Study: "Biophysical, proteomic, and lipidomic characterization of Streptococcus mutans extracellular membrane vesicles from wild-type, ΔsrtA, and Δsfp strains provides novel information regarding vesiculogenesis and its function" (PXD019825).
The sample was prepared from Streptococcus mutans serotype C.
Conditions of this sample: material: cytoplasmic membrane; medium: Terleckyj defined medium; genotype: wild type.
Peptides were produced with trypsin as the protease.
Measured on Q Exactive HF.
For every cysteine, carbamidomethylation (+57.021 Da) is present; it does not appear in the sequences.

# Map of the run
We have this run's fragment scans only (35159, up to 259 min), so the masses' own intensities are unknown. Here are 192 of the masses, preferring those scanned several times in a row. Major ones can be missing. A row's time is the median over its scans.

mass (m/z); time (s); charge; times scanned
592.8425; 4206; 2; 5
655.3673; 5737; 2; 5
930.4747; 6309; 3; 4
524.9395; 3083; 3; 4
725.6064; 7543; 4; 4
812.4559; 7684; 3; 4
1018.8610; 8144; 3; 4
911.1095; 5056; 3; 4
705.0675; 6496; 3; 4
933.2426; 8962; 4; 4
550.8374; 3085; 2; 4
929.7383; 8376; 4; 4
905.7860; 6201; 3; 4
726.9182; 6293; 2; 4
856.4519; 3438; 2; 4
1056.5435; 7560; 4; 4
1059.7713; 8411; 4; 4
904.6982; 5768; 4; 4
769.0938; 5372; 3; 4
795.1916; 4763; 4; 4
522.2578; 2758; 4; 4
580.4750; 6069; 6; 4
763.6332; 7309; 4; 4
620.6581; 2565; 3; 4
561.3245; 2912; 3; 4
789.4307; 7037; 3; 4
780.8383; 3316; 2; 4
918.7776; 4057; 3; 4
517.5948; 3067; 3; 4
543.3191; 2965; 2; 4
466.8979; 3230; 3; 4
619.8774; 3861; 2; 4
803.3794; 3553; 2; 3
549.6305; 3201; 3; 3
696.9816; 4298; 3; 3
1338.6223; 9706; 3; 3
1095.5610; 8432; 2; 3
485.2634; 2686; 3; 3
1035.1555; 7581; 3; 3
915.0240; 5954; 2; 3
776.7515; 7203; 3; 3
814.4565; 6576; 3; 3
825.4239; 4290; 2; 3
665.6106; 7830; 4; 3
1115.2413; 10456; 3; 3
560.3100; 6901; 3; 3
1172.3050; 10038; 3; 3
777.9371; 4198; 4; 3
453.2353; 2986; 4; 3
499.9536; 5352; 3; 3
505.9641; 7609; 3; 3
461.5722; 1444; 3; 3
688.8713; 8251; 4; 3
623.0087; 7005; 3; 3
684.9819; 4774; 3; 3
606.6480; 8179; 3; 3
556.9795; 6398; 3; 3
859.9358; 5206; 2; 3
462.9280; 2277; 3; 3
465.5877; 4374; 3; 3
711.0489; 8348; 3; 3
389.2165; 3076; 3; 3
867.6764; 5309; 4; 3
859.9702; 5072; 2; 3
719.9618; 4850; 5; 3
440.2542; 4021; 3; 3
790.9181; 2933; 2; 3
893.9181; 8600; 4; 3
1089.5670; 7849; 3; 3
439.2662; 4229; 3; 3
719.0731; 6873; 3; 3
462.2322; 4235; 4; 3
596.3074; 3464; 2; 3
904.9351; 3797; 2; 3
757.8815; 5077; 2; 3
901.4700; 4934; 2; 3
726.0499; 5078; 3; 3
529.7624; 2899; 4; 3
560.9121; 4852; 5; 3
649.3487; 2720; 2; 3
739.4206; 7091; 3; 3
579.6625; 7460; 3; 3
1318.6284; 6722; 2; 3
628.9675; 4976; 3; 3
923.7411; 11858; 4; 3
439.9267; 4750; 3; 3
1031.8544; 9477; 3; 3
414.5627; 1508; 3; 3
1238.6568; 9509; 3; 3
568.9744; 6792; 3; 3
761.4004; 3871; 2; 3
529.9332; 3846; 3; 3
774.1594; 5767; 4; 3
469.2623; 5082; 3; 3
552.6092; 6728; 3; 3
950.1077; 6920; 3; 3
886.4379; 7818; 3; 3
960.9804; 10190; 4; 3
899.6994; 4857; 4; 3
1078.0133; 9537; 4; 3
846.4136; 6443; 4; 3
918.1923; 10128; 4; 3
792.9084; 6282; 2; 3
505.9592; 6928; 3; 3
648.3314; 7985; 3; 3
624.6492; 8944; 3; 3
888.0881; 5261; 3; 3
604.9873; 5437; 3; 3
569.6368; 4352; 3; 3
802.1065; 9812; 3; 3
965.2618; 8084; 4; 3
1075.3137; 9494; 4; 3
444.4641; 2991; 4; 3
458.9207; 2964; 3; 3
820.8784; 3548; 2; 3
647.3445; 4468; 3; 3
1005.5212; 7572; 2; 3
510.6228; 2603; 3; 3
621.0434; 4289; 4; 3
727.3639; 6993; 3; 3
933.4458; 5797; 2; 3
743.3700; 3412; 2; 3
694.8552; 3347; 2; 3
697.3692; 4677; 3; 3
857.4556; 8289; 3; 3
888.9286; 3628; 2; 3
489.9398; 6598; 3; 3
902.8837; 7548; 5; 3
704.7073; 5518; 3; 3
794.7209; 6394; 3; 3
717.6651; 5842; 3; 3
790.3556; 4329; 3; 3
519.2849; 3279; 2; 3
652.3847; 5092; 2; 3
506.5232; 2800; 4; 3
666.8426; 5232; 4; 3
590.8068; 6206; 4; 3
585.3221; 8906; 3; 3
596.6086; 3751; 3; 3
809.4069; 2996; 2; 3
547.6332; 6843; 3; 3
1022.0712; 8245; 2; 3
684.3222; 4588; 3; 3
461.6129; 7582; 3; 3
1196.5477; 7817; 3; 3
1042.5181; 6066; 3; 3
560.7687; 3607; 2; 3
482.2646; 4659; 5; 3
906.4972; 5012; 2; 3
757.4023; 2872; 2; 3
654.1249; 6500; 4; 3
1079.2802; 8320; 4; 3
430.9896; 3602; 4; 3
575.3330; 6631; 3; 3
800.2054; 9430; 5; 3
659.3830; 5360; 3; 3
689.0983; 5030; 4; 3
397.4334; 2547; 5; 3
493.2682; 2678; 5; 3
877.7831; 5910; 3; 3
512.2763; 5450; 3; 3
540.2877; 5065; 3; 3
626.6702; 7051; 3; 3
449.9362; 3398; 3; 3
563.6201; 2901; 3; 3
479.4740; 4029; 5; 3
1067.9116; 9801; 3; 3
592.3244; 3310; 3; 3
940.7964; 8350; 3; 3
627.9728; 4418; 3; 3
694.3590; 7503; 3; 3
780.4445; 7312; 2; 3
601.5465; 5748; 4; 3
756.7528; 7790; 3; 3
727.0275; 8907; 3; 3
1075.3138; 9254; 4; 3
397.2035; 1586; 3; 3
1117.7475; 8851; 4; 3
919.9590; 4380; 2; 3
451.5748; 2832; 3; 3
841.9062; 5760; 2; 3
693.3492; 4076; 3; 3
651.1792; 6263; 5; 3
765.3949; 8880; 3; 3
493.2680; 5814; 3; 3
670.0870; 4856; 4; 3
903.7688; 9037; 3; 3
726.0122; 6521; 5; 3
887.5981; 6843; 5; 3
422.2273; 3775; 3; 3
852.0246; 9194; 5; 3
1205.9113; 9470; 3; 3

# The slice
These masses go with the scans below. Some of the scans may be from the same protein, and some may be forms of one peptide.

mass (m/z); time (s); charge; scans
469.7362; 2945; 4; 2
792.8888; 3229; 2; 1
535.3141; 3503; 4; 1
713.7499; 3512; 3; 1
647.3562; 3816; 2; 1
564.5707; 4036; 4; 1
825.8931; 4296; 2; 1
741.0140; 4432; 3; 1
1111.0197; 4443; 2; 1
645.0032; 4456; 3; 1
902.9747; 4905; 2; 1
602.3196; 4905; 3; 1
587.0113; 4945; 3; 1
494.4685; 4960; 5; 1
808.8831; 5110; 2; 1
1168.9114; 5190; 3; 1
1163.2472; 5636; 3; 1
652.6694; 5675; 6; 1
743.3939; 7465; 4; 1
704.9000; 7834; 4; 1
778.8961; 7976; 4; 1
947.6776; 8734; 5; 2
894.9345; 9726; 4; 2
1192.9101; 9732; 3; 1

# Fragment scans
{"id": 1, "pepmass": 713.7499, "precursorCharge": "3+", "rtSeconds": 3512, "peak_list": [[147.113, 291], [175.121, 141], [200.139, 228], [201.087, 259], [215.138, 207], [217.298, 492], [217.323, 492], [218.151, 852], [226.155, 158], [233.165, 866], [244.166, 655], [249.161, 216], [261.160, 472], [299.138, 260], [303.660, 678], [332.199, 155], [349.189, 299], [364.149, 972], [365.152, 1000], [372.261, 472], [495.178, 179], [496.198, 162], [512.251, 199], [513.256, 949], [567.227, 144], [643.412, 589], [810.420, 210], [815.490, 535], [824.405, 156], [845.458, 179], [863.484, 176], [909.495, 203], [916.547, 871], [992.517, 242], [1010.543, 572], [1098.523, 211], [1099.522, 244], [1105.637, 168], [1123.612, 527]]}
Labelled peaks: 147.113 (y(1)); 244.166 (y(2)); 372.261 (y(3)); 643.412 (y(6)); 916.547 (y(9)); 261.160 (b(2)); 332.199 (b(3)); 810.420 (b(7)); 909.495 (b(8)); 1010.543 (b(9)); 226.155 (y(2)-H2O); 233.165 (a(2)); 215.138 (int(TL))
Plausible peptides:
1) FLAVNHQVTLVTTASAIKPK at M+1 - confident, 99%

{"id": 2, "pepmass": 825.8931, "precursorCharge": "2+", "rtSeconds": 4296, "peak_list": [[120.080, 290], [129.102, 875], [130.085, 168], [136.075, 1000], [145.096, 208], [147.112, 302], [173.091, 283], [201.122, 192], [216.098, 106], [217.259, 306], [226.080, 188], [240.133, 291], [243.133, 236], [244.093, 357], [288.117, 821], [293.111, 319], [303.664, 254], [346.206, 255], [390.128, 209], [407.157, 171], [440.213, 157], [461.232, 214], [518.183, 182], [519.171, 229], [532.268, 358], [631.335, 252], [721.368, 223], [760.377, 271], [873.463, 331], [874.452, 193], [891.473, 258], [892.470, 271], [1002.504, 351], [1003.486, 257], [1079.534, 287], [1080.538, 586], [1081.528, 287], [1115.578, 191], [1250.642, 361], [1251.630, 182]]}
Labelled peaks: 147.112 (y(1)); 346.206 (y(3)); 461.232 (y(4)); 532.268 (y(5)); 631.335 (y(6)); 760.377 (y(7)); 873.463 (y(8)); 1002.504 (y(9)); 1115.578 (y(10)); 244.093 (b(2)); 407.157 (b(3)); 129.102 (y(1)-H2O); 130.085 (y(1)-NH3); 226.080 (b(2)-H2O); 390.128 (b(3)-NH3); 518.183 (b(4)-H2O); 519.171 (b(4)-NH3); 216.098 (a(2)); 243.133 (int(EL)); 293.111 (int(YE)); 136.075 (immonium Y)
Plausible peptides:
1) QDYELELEVADAQK - confident, 99%
Probable second peptide in the scan: TADIGIGMGITGTEVSK (2+, m/z 825.42): 173.091 (b(2)); 288.117 (b(3)); 721.368 (y(7)); 891.473 (y(9)); 1079.534 (y(11))

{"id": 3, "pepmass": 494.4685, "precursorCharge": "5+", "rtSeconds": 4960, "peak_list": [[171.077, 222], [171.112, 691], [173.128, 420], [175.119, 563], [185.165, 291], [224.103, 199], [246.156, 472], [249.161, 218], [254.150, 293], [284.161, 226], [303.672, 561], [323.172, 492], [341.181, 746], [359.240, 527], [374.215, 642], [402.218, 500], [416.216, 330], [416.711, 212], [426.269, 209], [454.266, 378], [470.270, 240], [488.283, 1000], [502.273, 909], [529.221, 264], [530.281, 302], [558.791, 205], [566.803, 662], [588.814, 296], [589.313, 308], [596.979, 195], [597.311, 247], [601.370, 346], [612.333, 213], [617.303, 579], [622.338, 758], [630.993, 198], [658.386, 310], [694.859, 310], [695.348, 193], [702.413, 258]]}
Labelled peaks: 175.119 (y(1)); 171.112 (b(2)); 426.269 (b(5))
Plausible peptides:
1) AVAAILNELDGNEGRLTASVIADR - tentative, 60%

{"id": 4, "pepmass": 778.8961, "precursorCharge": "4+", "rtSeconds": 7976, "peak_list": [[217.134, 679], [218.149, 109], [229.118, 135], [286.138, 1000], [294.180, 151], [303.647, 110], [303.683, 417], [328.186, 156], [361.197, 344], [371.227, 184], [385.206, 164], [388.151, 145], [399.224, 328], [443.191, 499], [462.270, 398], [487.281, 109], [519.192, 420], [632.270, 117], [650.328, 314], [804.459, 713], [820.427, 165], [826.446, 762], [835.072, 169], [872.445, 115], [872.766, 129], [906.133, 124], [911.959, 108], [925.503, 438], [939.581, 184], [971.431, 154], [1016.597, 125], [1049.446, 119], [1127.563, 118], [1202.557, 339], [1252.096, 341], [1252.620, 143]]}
Labelled peaks: no ion series assigned
Plausible peptides: not identified

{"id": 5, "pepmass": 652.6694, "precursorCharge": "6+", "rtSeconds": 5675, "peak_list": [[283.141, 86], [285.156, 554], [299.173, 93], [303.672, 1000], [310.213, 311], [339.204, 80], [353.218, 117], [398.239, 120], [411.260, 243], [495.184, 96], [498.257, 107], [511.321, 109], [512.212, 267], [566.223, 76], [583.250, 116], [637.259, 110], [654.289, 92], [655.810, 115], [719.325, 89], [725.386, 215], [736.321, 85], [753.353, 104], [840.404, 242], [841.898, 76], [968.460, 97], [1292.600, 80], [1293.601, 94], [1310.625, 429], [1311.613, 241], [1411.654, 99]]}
Labelled peaks: no ion series assigned
Plausible peptides: no peptide assigned

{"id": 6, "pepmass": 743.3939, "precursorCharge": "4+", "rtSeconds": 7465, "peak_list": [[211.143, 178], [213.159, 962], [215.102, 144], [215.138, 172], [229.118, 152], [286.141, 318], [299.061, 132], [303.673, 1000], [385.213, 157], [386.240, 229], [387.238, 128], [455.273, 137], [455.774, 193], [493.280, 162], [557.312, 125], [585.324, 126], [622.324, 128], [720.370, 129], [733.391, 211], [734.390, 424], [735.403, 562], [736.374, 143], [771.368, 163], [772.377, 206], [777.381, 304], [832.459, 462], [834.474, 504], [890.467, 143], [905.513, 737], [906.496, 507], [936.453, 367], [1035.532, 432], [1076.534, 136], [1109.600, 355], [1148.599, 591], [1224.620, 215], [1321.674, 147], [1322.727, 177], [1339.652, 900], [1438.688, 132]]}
Labelled peaks: 493.280 (y(4)); 622.324 (y(5)); 735.403 (y(6)); 834.474 (y(7)); 905.513 (y(8)); 1109.600 (y(10)); 1224.620 (y(11)); 1339.652 (y(12)); 213.159 (b(2)); 906.496 (b(8)); 1148.599 (b(10)); 387.238 (b(7)-H2O^2); 215.102 (int(VD)); 229.118 (int(DI)); 286.141 (int(VDA))
Plausible peptides:
1) IVLSSYKDIEVVDAVDDGFAVLESMKK - fairly confident, 90%

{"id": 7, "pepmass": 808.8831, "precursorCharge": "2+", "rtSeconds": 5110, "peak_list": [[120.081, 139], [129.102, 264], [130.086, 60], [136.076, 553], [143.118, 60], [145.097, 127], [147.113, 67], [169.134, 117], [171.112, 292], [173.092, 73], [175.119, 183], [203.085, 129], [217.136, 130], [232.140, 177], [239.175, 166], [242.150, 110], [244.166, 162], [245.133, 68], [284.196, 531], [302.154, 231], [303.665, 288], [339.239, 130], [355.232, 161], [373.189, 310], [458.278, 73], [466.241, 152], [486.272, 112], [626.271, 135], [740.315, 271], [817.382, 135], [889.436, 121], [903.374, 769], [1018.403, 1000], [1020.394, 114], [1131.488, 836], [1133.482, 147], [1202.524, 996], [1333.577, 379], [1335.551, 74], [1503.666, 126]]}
Labelled peaks: 175.119 (y(1)); 232.140 (y(2)); 466.241 (y(4)); 626.271 (y(5)); 740.315 (y(6)); 903.374 (y(7)); 1018.403 (y(8)); 1131.488 (y(9)); 1202.524 (y(10)); 1333.577 (y(11)); 1503.666 (y(13)); 171.112 (b(2)); 284.196 (b(3)); 486.272 (b(5)); 143.118 (a(2)); 458.278 (a(5)); 203.085 (int(MA)); 217.136 (int(LM-CO)); 245.133 (int(LM)); 302.154 (int(GLM)); 373.189 (int(GLMA)); 136.076 (immonium Y)
Plausible peptides:
1) IGLMALDYNCYAGR - confident, 99%

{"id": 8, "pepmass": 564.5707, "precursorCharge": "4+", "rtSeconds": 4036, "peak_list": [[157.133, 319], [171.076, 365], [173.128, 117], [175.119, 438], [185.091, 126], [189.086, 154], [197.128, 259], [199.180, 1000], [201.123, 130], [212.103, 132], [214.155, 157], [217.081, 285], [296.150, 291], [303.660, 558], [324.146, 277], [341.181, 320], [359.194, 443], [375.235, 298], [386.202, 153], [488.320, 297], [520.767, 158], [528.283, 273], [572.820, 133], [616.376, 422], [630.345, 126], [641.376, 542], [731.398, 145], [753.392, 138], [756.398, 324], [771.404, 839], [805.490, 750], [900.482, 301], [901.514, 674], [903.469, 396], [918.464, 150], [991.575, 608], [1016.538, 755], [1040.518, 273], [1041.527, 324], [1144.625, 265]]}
Labelled peaks: 175.119 (y(1)); 375.235 (y(3)); 488.320 (y(4)); 616.376 (y(5)); 731.398 (y(6)); 901.514 (y(8)); 1016.538 (y(9)); 1144.625 (y(10)); 572.820 (y(10)^2); 900.482 (y(16)^2); 199.180 (a(2)); 386.202 (int(QTGV))
Plausible peptides:
1) LIQTGVEEIKKN[+0.9840]GLDQLSLR - fairly confident, 90%

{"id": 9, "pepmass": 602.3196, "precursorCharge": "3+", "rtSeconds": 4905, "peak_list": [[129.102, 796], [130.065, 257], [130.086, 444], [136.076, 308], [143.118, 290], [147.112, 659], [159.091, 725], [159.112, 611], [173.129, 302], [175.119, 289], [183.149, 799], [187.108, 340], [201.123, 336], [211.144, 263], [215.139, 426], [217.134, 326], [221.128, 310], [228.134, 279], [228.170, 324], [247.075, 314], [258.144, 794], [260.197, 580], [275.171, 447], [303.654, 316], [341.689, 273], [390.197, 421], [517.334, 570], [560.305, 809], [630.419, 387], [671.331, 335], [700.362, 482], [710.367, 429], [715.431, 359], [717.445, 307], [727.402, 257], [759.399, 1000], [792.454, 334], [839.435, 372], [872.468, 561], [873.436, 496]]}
Labelled peaks: 147.112 (y(1)); 275.171 (y(2)); 390.197 (y(3)); 560.305 (y(5)); 759.399 (y(7)); 201.123 (b(2)); 129.102 (y(1)-H2O); 130.086 (y(1)-NH3); 258.144 (y(2)-NH3); 671.331 (y(6)-NH3); 173.129 (a(2))
Plausible peptides:
1) LSTFLNQEIAQGIDQK - fairly confident, 90%

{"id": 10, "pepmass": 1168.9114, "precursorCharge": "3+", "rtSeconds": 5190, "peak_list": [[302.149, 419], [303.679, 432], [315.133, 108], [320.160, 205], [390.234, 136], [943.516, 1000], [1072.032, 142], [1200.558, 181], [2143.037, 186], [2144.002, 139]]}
Labelled peaks: 390.234 (y(4)); 943.516 (y(9)); 2143.037 (y(20)); 1072.032 (y(20)^2); 320.160 (b(3)); 302.149 (b(3)-H2O)
Plausible peptides:
1) FATVGGEAVDSVEVPDDLNM[+15.9949]KDGVVPNQTISVGK at M+1 - tentative, 60%

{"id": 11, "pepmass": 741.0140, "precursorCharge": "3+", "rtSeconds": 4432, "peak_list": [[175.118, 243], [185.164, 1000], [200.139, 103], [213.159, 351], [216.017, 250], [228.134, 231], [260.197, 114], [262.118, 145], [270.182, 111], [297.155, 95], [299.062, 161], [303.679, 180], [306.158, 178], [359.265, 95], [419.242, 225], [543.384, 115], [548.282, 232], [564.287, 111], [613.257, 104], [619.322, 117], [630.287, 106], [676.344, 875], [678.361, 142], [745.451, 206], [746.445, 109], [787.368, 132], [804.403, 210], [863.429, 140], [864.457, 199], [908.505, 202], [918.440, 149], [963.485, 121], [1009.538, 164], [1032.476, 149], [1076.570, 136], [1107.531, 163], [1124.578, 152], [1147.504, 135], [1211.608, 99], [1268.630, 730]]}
Labelled peaks: 175.118 (y(1)); 306.158 (y(2)); 419.242 (y(3)); 548.282 (y(4)); 619.322 (y(5)); 676.344 (y(6)); 804.403 (y(7)); 918.440 (y(8)); 1032.476 (y(9)); 1147.504 (y(10)); 228.134 (b(2)); 787.368 (y(7)-NH3); 297.155 (b(3)-H2O); 630.287 (b(6)-NH3); 200.139 (a(2))
Plausible peptides:
1) LNSAFNIGEQDNNQGAELMR - confident, 99%

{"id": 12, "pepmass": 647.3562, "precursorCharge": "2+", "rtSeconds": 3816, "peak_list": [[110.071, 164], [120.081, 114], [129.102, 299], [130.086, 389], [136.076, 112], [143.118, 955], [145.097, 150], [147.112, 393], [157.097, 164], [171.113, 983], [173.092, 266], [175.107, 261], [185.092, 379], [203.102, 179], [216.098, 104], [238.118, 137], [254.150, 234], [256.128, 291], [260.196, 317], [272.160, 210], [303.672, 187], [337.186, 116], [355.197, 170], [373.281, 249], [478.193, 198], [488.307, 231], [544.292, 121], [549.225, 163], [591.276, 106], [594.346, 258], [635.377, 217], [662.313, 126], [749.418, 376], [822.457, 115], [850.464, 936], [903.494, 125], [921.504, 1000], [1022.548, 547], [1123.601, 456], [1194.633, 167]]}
Labelled peaks: 147.112 (y(1)); 260.196 (y(2)); 373.281 (y(3)); 488.307 (y(4)); 635.377 (y(5)); 749.418 (y(6)); 850.464 (y(7)); 921.504 (y(8)); 1022.548 (y(9)); 1123.601 (y(10)); 1194.633 (y(11)); 171.113 (b(2)); 272.160 (b(3)); 129.102 (y(1)-H2O); 130.086 (y(1)-NH3); 903.494 (y(8)-H2O); 254.150 (b(3)-H2O); 355.197 (b(4)-H2O); 143.118 (a(2)); 145.097 (int(AT-CO)); 173.092 (int(AT)); 175.107 (int(TT-CO)); 185.092 (int(TT-H2O)); 203.102 (int(TT)); 216.098 (int(TN)); 478.193 (int(TNFD)); 120.081 (immonium F)
Plausible peptides:
1) VATTATNFDILK - confident, 99%

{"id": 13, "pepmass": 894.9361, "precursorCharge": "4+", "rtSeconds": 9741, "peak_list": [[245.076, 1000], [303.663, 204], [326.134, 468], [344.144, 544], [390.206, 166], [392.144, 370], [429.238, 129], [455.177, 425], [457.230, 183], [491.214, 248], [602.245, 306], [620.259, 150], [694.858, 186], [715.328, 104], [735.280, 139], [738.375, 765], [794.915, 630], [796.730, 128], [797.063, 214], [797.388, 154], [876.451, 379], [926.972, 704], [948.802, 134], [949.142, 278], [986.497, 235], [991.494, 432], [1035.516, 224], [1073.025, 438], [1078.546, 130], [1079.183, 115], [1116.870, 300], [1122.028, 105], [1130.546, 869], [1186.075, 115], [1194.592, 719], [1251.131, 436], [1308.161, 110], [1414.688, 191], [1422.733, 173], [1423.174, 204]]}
Labelled peaks: 390.206 (y(3)); 694.858 (y(11)^2); 738.375 (y(12)^2); 794.915 (y(13)^2); 876.451 (y(14)^2); 926.972 (y(15)^2); 991.494 (y(16)^2); 1073.025 (y(17)^2); 1130.546 (y(18)^2); 1194.592 (y(19)^2); 796.730 (y(19)^3); 1251.131 (y(20)^2); 948.802 (y(23)^3); 986.497 (y(24)^3); 1035.516 (y(25)^3); 1078.546 (y(26)^3); 1116.870 (y(27)^3); 344.144 (b(3)); 620.259 (b(5)); 1122.028 (y(18)-NH3^2); 1186.075 (y(19)-NH3^2); 326.134 (b(3)-H2O); 455.177 (b(4)-H2O); 602.245 (b(5)-H2O); 715.328 (b(6)-H2O); 1414.688 (b(12)-H2O); 245.076 (int(DE)); 392.144 (int(DEF)); 457.230 (int(LDDI)); 491.214 (int(VDEF)); 797.063 (y(19)^3+i); 949.142 (y(23)^3+i)
Plausible peptides:
1) EVDEFLDDIIKDYETYISTIEELRQENTR - confident, 99%

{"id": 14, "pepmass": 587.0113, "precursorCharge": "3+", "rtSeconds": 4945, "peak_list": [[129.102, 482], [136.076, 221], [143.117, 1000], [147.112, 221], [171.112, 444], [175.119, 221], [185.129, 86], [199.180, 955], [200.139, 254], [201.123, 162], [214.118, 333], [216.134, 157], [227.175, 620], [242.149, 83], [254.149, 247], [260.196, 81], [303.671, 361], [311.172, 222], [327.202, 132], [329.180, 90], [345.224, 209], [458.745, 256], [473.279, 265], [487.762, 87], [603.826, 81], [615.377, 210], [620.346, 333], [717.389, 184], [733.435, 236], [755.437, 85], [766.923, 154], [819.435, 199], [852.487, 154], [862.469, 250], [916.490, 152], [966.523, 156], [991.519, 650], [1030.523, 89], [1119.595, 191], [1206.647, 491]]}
Labelled peaks: no ion series assigned
Plausible peptides: not identified

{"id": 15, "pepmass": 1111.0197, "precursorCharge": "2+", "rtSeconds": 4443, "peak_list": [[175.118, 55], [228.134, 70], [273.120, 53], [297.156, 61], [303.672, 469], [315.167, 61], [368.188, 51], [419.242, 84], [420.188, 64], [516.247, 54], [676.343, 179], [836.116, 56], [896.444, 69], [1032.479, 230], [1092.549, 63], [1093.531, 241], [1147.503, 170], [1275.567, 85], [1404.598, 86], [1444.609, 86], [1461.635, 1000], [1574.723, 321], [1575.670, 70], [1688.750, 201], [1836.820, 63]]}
The same neutral mass as scan 11, at another charge and at about the same time. Shared peaks include scan 11's b(2), y(1), y(3), y(6), y(9) and y(10).
Labelled peaks: 175.118 (y(1)); 419.242 (y(3)); 676.343 (y(6)); 1032.479 (y(9)); 1147.503 (y(10)); 1275.567 (y(11)); 1404.598 (y(12)); 1461.635 (y(13)); 1574.723 (y(14)); 1688.750 (y(15)); 228.134 (b(2)); 315.167 (b(3)); 1444.609 (y(13)-NH3); 297.156 (b(3)-H2O); 368.188 (b(4)-H2O); 516.247 (b(5)-NH3); 273.120 (int(NSA)); 420.188 (int(NSAF))
Plausible peptides:
1) LNSAFNIGEQDNNQGAELMR - confident, 99%

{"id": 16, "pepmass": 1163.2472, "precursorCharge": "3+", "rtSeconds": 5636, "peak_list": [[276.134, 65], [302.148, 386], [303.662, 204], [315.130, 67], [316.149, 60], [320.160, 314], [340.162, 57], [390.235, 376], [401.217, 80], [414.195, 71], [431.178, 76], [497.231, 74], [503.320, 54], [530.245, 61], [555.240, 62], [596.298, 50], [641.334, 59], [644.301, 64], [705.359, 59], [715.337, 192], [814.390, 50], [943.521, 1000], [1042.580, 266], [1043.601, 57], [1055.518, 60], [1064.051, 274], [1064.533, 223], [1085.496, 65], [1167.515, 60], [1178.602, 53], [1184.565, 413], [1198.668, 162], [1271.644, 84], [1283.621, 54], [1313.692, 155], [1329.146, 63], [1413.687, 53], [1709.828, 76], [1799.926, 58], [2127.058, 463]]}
Labelled peaks: 390.235 (y(4)); 503.320 (y(5)); 943.521 (y(9)); 1042.580 (y(10)); 1198.668 (y(12)); 1313.692 (y(13)); 2127.058 (y(20)); 1064.051 (y(20)^2); 1413.687 (y(27)^2); 320.160 (b(3)); 1055.518 (y(20)-NH3^2); 302.148 (b(3)-H2O); 401.217 (b(4)-H2O); 644.301 (b(7)-H2O); 715.337 (b(8)-H2O); 315.130 (int(GGEA)); 316.149 (int(SVE)); 340.162 (int(PNQ)); 431.178 (int(DSVE)); 555.240 (int(PDDLN))
Plausible peptides:
1) FATVGGEAVDSVEVPDDLNMKDGVVPNQTISVGK - fairly confident, 90%

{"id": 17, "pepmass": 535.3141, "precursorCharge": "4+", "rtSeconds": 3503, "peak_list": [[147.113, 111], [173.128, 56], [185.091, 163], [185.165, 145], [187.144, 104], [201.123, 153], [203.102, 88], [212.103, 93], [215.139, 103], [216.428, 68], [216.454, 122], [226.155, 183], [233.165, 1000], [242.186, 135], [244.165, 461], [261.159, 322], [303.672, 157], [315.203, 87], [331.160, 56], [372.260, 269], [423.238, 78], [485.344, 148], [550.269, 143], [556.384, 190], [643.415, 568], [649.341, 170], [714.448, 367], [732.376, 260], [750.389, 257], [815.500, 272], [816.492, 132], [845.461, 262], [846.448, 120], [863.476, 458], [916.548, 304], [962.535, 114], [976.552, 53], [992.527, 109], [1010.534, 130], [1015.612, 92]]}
Labelled peaks: 147.113 (y(1)); 244.165 (y(2)); 372.260 (y(3)); 485.344 (y(4)); 556.384 (y(5)); 643.415 (y(6)); 215.139 (y(6)^3); 714.448 (y(7)); 815.500 (y(8)); 916.548 (y(9)); 1015.612 (y(10)); 261.159 (b(2)); 1010.534 (b(9)); 226.155 (y(2)-H2O); 992.527 (b(9)-H2O); 233.165 (a(2)); 173.128 (int(VT-CO)); 185.091 (int(TT-H2O)); 201.123 (int(VT)); 203.102 (int(TT)); 242.186 (int(IK)); 331.160 (int(TASA))
Plausible peptides:
1) FLAVNHQVTLVTTASAIKPK - confident, 99%

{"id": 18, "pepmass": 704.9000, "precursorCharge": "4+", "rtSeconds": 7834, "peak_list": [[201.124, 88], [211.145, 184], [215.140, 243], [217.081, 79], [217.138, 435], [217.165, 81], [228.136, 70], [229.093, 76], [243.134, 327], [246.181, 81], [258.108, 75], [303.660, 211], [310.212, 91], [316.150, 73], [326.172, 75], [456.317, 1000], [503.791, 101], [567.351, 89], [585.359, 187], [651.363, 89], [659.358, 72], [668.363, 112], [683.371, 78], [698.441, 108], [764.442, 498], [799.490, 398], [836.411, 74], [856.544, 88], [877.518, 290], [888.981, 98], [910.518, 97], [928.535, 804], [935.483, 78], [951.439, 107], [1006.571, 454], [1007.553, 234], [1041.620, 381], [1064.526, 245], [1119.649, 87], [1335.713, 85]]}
Labelled peaks: 246.181 (y(2)); 456.317 (y(4)); 585.359 (y(5)); 698.441 (y(6)); 799.490 (y(7)); 928.535 (y(8)); 1041.620 (y(9)); 651.363 (b(6)); 764.442 (b(7)); 877.518 (b(8)); 1006.571 (b(9)); 503.791 (b(9)^2); 1119.649 (b(10)); 1335.713 (b(12)); 668.363 (b(12)^2); 567.351 (y(5)-H2O); 910.518 (y(8)-H2O); 659.358 (b(12)-H2O^2); 201.124 (int(LS)); 211.145 (int(PL)); 215.140 (int(IT)); 217.081 (int(TD)); 229.093 (int(NN)); 243.134 (int(IE)); 310.212 (int(PLV)); 316.150 (int(TDV))
Plausible peptides:
1) KHANLSIIEITDVNNLIETLEPLVK - confident, 99%

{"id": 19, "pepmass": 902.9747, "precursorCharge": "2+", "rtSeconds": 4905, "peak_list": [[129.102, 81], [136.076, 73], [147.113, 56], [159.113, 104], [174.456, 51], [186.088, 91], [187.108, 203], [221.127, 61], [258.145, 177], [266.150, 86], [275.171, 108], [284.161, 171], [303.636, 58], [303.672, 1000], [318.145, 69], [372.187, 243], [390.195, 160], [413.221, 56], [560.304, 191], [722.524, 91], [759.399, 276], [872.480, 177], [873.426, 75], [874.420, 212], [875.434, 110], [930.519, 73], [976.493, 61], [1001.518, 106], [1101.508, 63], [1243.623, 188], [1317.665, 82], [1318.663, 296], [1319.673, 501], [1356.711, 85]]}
Same neutral mass as scan 9, in a different charge state and at about the same time. The peaks in common include that scan's y(1), y(2), y(3), y(5) and y(7).
Labelled peaks: 147.113 (y(1)); 275.171 (y(2)); 390.195 (y(3)); 560.304 (y(5)); 759.399 (y(7)); 872.480 (y(8)); 1001.518 (y(9)); 1243.623 (y(11)); 1356.711 (y(12)); 129.102 (y(1)-H2O); 258.145 (y(2)-NH3); 372.187 (y(3)-H2O); 284.161 (b(3)-H2O)
Plausible peptides:
1) LSTFLNQEIAQGIDQK - confident, 99%

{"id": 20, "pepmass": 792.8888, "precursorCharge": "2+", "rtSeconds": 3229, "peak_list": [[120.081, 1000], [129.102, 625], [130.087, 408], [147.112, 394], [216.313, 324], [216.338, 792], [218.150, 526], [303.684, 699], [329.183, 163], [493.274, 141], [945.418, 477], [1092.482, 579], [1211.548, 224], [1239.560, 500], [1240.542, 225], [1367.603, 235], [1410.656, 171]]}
Labelled peaks: 147.112 (y(1)); 218.150 (y(2)); 493.274 (y(4)); 945.418 (b(8)); 1092.482 (b(9)); 1239.560 (b(10)); 1367.603 (b(11)); 129.102 (y(1)-H2O); 130.087 (y(1)-NH3); 329.183 (y(3)-NH3); 120.081 (immonium F)
Plausible peptides:
1) TNTDRVEEFFQAK - fairly confident, 90%

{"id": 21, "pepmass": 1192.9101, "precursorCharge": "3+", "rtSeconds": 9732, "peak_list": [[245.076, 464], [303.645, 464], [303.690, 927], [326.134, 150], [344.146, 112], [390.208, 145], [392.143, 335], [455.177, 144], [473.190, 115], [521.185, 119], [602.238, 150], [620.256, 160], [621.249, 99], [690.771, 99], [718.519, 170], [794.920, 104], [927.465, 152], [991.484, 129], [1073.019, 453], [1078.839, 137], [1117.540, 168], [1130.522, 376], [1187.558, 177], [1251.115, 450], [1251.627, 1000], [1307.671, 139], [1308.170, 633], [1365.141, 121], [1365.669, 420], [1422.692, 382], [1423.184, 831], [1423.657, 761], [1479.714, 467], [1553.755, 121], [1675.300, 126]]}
The same neutral mass as scan 13, at another charge and at about the same time. The peaks in common include scan 13's b(3), b(5), y(3), y(13)^2, y(16)^2, y(17)^2, y(18)^2 and y(20)^2.
Labelled peaks: 390.208 (y(3)); 794.920 (y(13)^2); 991.484 (y(16)^2); 1073.019 (y(17)^2); 1130.522 (y(18)^2); 1251.115 (y(20)^2); 1307.671 (y(21)^2); 1422.692 (y(23)^2); 344.146 (b(3)); 473.190 (b(4)); 620.256 (b(5)); 326.134 (b(3)-H2O); 455.177 (b(4)-H2O); 602.238 (b(5)-H2O); 392.143 (int(DEF)); 1251.627 (y(20)^2+i); 1423.184 (y(23)^2+i)
Plausible peptides:
1) EVDEFLDDIIKDYETYISTIEELRQENTR - fairly confident, 90%

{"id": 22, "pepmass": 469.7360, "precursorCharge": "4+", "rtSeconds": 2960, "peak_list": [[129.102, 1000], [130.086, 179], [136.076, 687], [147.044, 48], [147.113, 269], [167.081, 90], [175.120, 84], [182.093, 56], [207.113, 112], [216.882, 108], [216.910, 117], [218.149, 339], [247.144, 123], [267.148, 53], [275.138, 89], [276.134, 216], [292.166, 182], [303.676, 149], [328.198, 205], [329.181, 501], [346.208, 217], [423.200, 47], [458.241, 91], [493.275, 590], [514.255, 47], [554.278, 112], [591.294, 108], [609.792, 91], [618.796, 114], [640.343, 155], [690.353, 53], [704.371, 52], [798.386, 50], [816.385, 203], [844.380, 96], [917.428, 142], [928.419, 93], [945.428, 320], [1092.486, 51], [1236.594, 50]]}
Compared with scan 20, the neutral mass is about 291.15 Da heavier. Shared peaks include that scan's y(1), y(2) and y(4). Shifted by that mass: scan 20's b(8) to 1236.594 (b(10) here).
Labelled peaks: 147.113 (y(1)); 218.149 (y(2)); 346.208 (y(3)); 493.275 (y(4)); 247.144 (y(4)^2); 640.343 (y(5)); 292.166 (b(2)); 554.278 (b(9)^2); 1236.594 (b(10)); 618.796 (b(10)^2); 129.102 (y(1)-H2O); 130.086 (y(1)-NH3); 328.198 (y(3)-H2O); 329.181 (y(3)-NH3); 275.138 (b(2)-NH3); 609.792 (b(10)-H2O^2); 276.134 (int(FQ)); 423.200 (int(FFQ)); 136.076 (immonium Y)
Plausible peptides:
1) YKTNTDRVEEFFQAK - confident, 99%

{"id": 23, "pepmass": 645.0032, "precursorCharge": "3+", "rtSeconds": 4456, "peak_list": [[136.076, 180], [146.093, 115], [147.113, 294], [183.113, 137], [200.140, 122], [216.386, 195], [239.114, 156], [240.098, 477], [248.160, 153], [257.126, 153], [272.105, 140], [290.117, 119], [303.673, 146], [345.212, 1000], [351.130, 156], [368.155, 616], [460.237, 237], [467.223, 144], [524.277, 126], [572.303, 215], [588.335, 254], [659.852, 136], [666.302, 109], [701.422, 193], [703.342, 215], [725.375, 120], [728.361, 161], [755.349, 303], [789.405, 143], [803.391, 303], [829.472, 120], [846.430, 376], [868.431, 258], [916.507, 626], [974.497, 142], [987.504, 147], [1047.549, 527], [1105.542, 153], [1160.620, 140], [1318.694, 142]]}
Labelled peaks: 147.113 (y(1)); 248.160 (y(2)); 345.212 (y(3)); 460.237 (y(4)); 588.335 (y(5)); 701.422 (y(6)); 829.472 (y(7)); 916.507 (y(8)); 1047.549 (y(9)); 524.277 (y(9)^2); 1160.620 (y(10)); 1318.694 (y(12)); 659.852 (y(12)^2); 725.375 (y(13)^2); 257.126 (b(2)); 572.303 (y(10)-NH3^2); 239.114 (b(2)-H2O); 240.098 (b(2)-NH3); 368.155 (b(3)-NH3); 467.223 (b(4)-NH3); 755.349 (b(7)-H2O); 868.431 (b(8)-H2O); 272.105 (int(MSA-H2O)); 290.117 (int(MSA))
Plausible peptides:
1) QQQVMSAIMSQIKDPTK - confident, 99%

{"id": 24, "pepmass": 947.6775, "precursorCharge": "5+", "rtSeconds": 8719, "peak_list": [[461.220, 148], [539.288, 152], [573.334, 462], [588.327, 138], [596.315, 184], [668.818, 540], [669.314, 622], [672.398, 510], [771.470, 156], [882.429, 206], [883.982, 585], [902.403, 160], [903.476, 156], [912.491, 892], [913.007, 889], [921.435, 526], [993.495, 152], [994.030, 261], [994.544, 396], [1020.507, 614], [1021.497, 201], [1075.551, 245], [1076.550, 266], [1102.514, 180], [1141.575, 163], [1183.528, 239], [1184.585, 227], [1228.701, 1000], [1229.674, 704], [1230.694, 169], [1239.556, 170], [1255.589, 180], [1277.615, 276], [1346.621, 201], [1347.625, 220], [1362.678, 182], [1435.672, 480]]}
Labelled peaks: no ion series assigned
Plausible peptides: no confident match

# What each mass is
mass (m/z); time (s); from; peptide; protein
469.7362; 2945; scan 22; YKTNTDRVEEFFQAK; codY
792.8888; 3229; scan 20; TNTDRVEEFFQAK; codY
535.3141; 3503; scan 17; FLAVNHQVTLVTTASAIKPK; Flavoprotein involved in panthothenate metabolism (Q8DU74)
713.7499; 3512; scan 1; FLAVNHQVTLVTTASAIKPK at M+1; Flavoprotein involved in panthothenate metabolism (Q8DU74)
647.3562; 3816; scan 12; VATTATNFDILK; gpsB
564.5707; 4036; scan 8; LIQTGVEEIKKN[+0.9840]GLDQLSLR; TetR/AcrR family transcriptional regulator (A0AAX1K349)
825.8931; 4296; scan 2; QDYELELEVADAQK; CYTH domain-containing protein (Q8DU95)
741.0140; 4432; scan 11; LNSAFNIGEQDNNQGAELMR; Regulatory protein MsrR (A0AAX1K4H7)
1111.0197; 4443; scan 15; LNSAFNIGEQDNNQGAELMR; Regulatory protein MsrR (A0AAX1K4H7)
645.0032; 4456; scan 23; QQQVMSAIMSQIKDPTK; Regulatory protein MsrR (A0AAX1K4H7)
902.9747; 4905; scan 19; LSTFLNQEIAQGIDQK; TetR/AcrR family transcriptional regulator (A0AAX1K349)
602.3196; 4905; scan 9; LSTFLNQEIAQGIDQK; TetR/AcrR family transcriptional regulator (A0AAX1K349)
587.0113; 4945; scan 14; not assigned; -
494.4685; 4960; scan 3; AVAAILNELDGNEGRLTASVIADR (uncertain); codY, if the peptide is right
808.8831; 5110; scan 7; IGLMALDYNCYAGR; CYTH domain-containing protein (Q8DU95)
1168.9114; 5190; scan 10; FATVGGEAVDSVEVPDDLNM[+15.9949]KDGVVPNQTISVGK at M+1 (uncertain); Regulatory protein MsrR (A0AAX1K4H7), if the peptide is right
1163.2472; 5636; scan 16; FATVGGEAVDSVEVPDDLNMKDGVVPNQTISVGK; Regulatory protein MsrR (A0AAX1K4H7)
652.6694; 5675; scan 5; not assigned; -
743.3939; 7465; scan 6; IVLSSYKDIEVVDAVDDGFAVLESMKK; Response regulator transcription factor (A0AAX1K2V1)
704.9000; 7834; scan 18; KHANLSIIEITDVNNLIETLEPLVK; Flavoprotein involved in panthothenate metabolism (Q8DU74)
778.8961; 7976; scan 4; not assigned; -
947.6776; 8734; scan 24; not assigned; -
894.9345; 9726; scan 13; EVDEFLDDIIKDYETYISTIEELRQENTR; gpsB
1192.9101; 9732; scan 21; EVDEFLDDIIKDYETYISTIEELRQENTR; gpsB

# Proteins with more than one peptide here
- Scans 1, 17 and 18: 2 peptides of Flavoprotein involved in panthothenate metabolism (SMU_1074, Q8DU74). These scans cover residues 36-80 of its 228 residues.
- Scans 2 and 7: 2 peptides of CYTH domain-containing protein (SMU_1048, Q8DU95). These scans cover residues 129-156 of its 188 residues.
- Scans 8, 9 and 19: 2 peptides of TetR/AcrR family transcriptional regulator (IGS65_001550, A0AAX1K349). These scans cover residues 12-31 and 62-77 of its 198 residues.
- Scans 11, 15, 16 and 23: 3 peptides of Regulatory protein MsrR (IGS65_004160, A0AAX1K4H7). These scans cover residues 248-267, 307-340 and 368-384 of its 462 residues. Scan 10 may belong here too.
- Scans 12, 13 and 21: 2 peptides of Cell cycle protein GpsB (gpsB, Q8DVL1). These scans cover residues 27-55 and 85-96 of its 112 residues.
- Scans 20 and 22: 2 peptides of Global transcriptional regulator CodY (codY, P59388). These scans cover residues 59-73 of its 261 residues. Scan 3 may belong here too.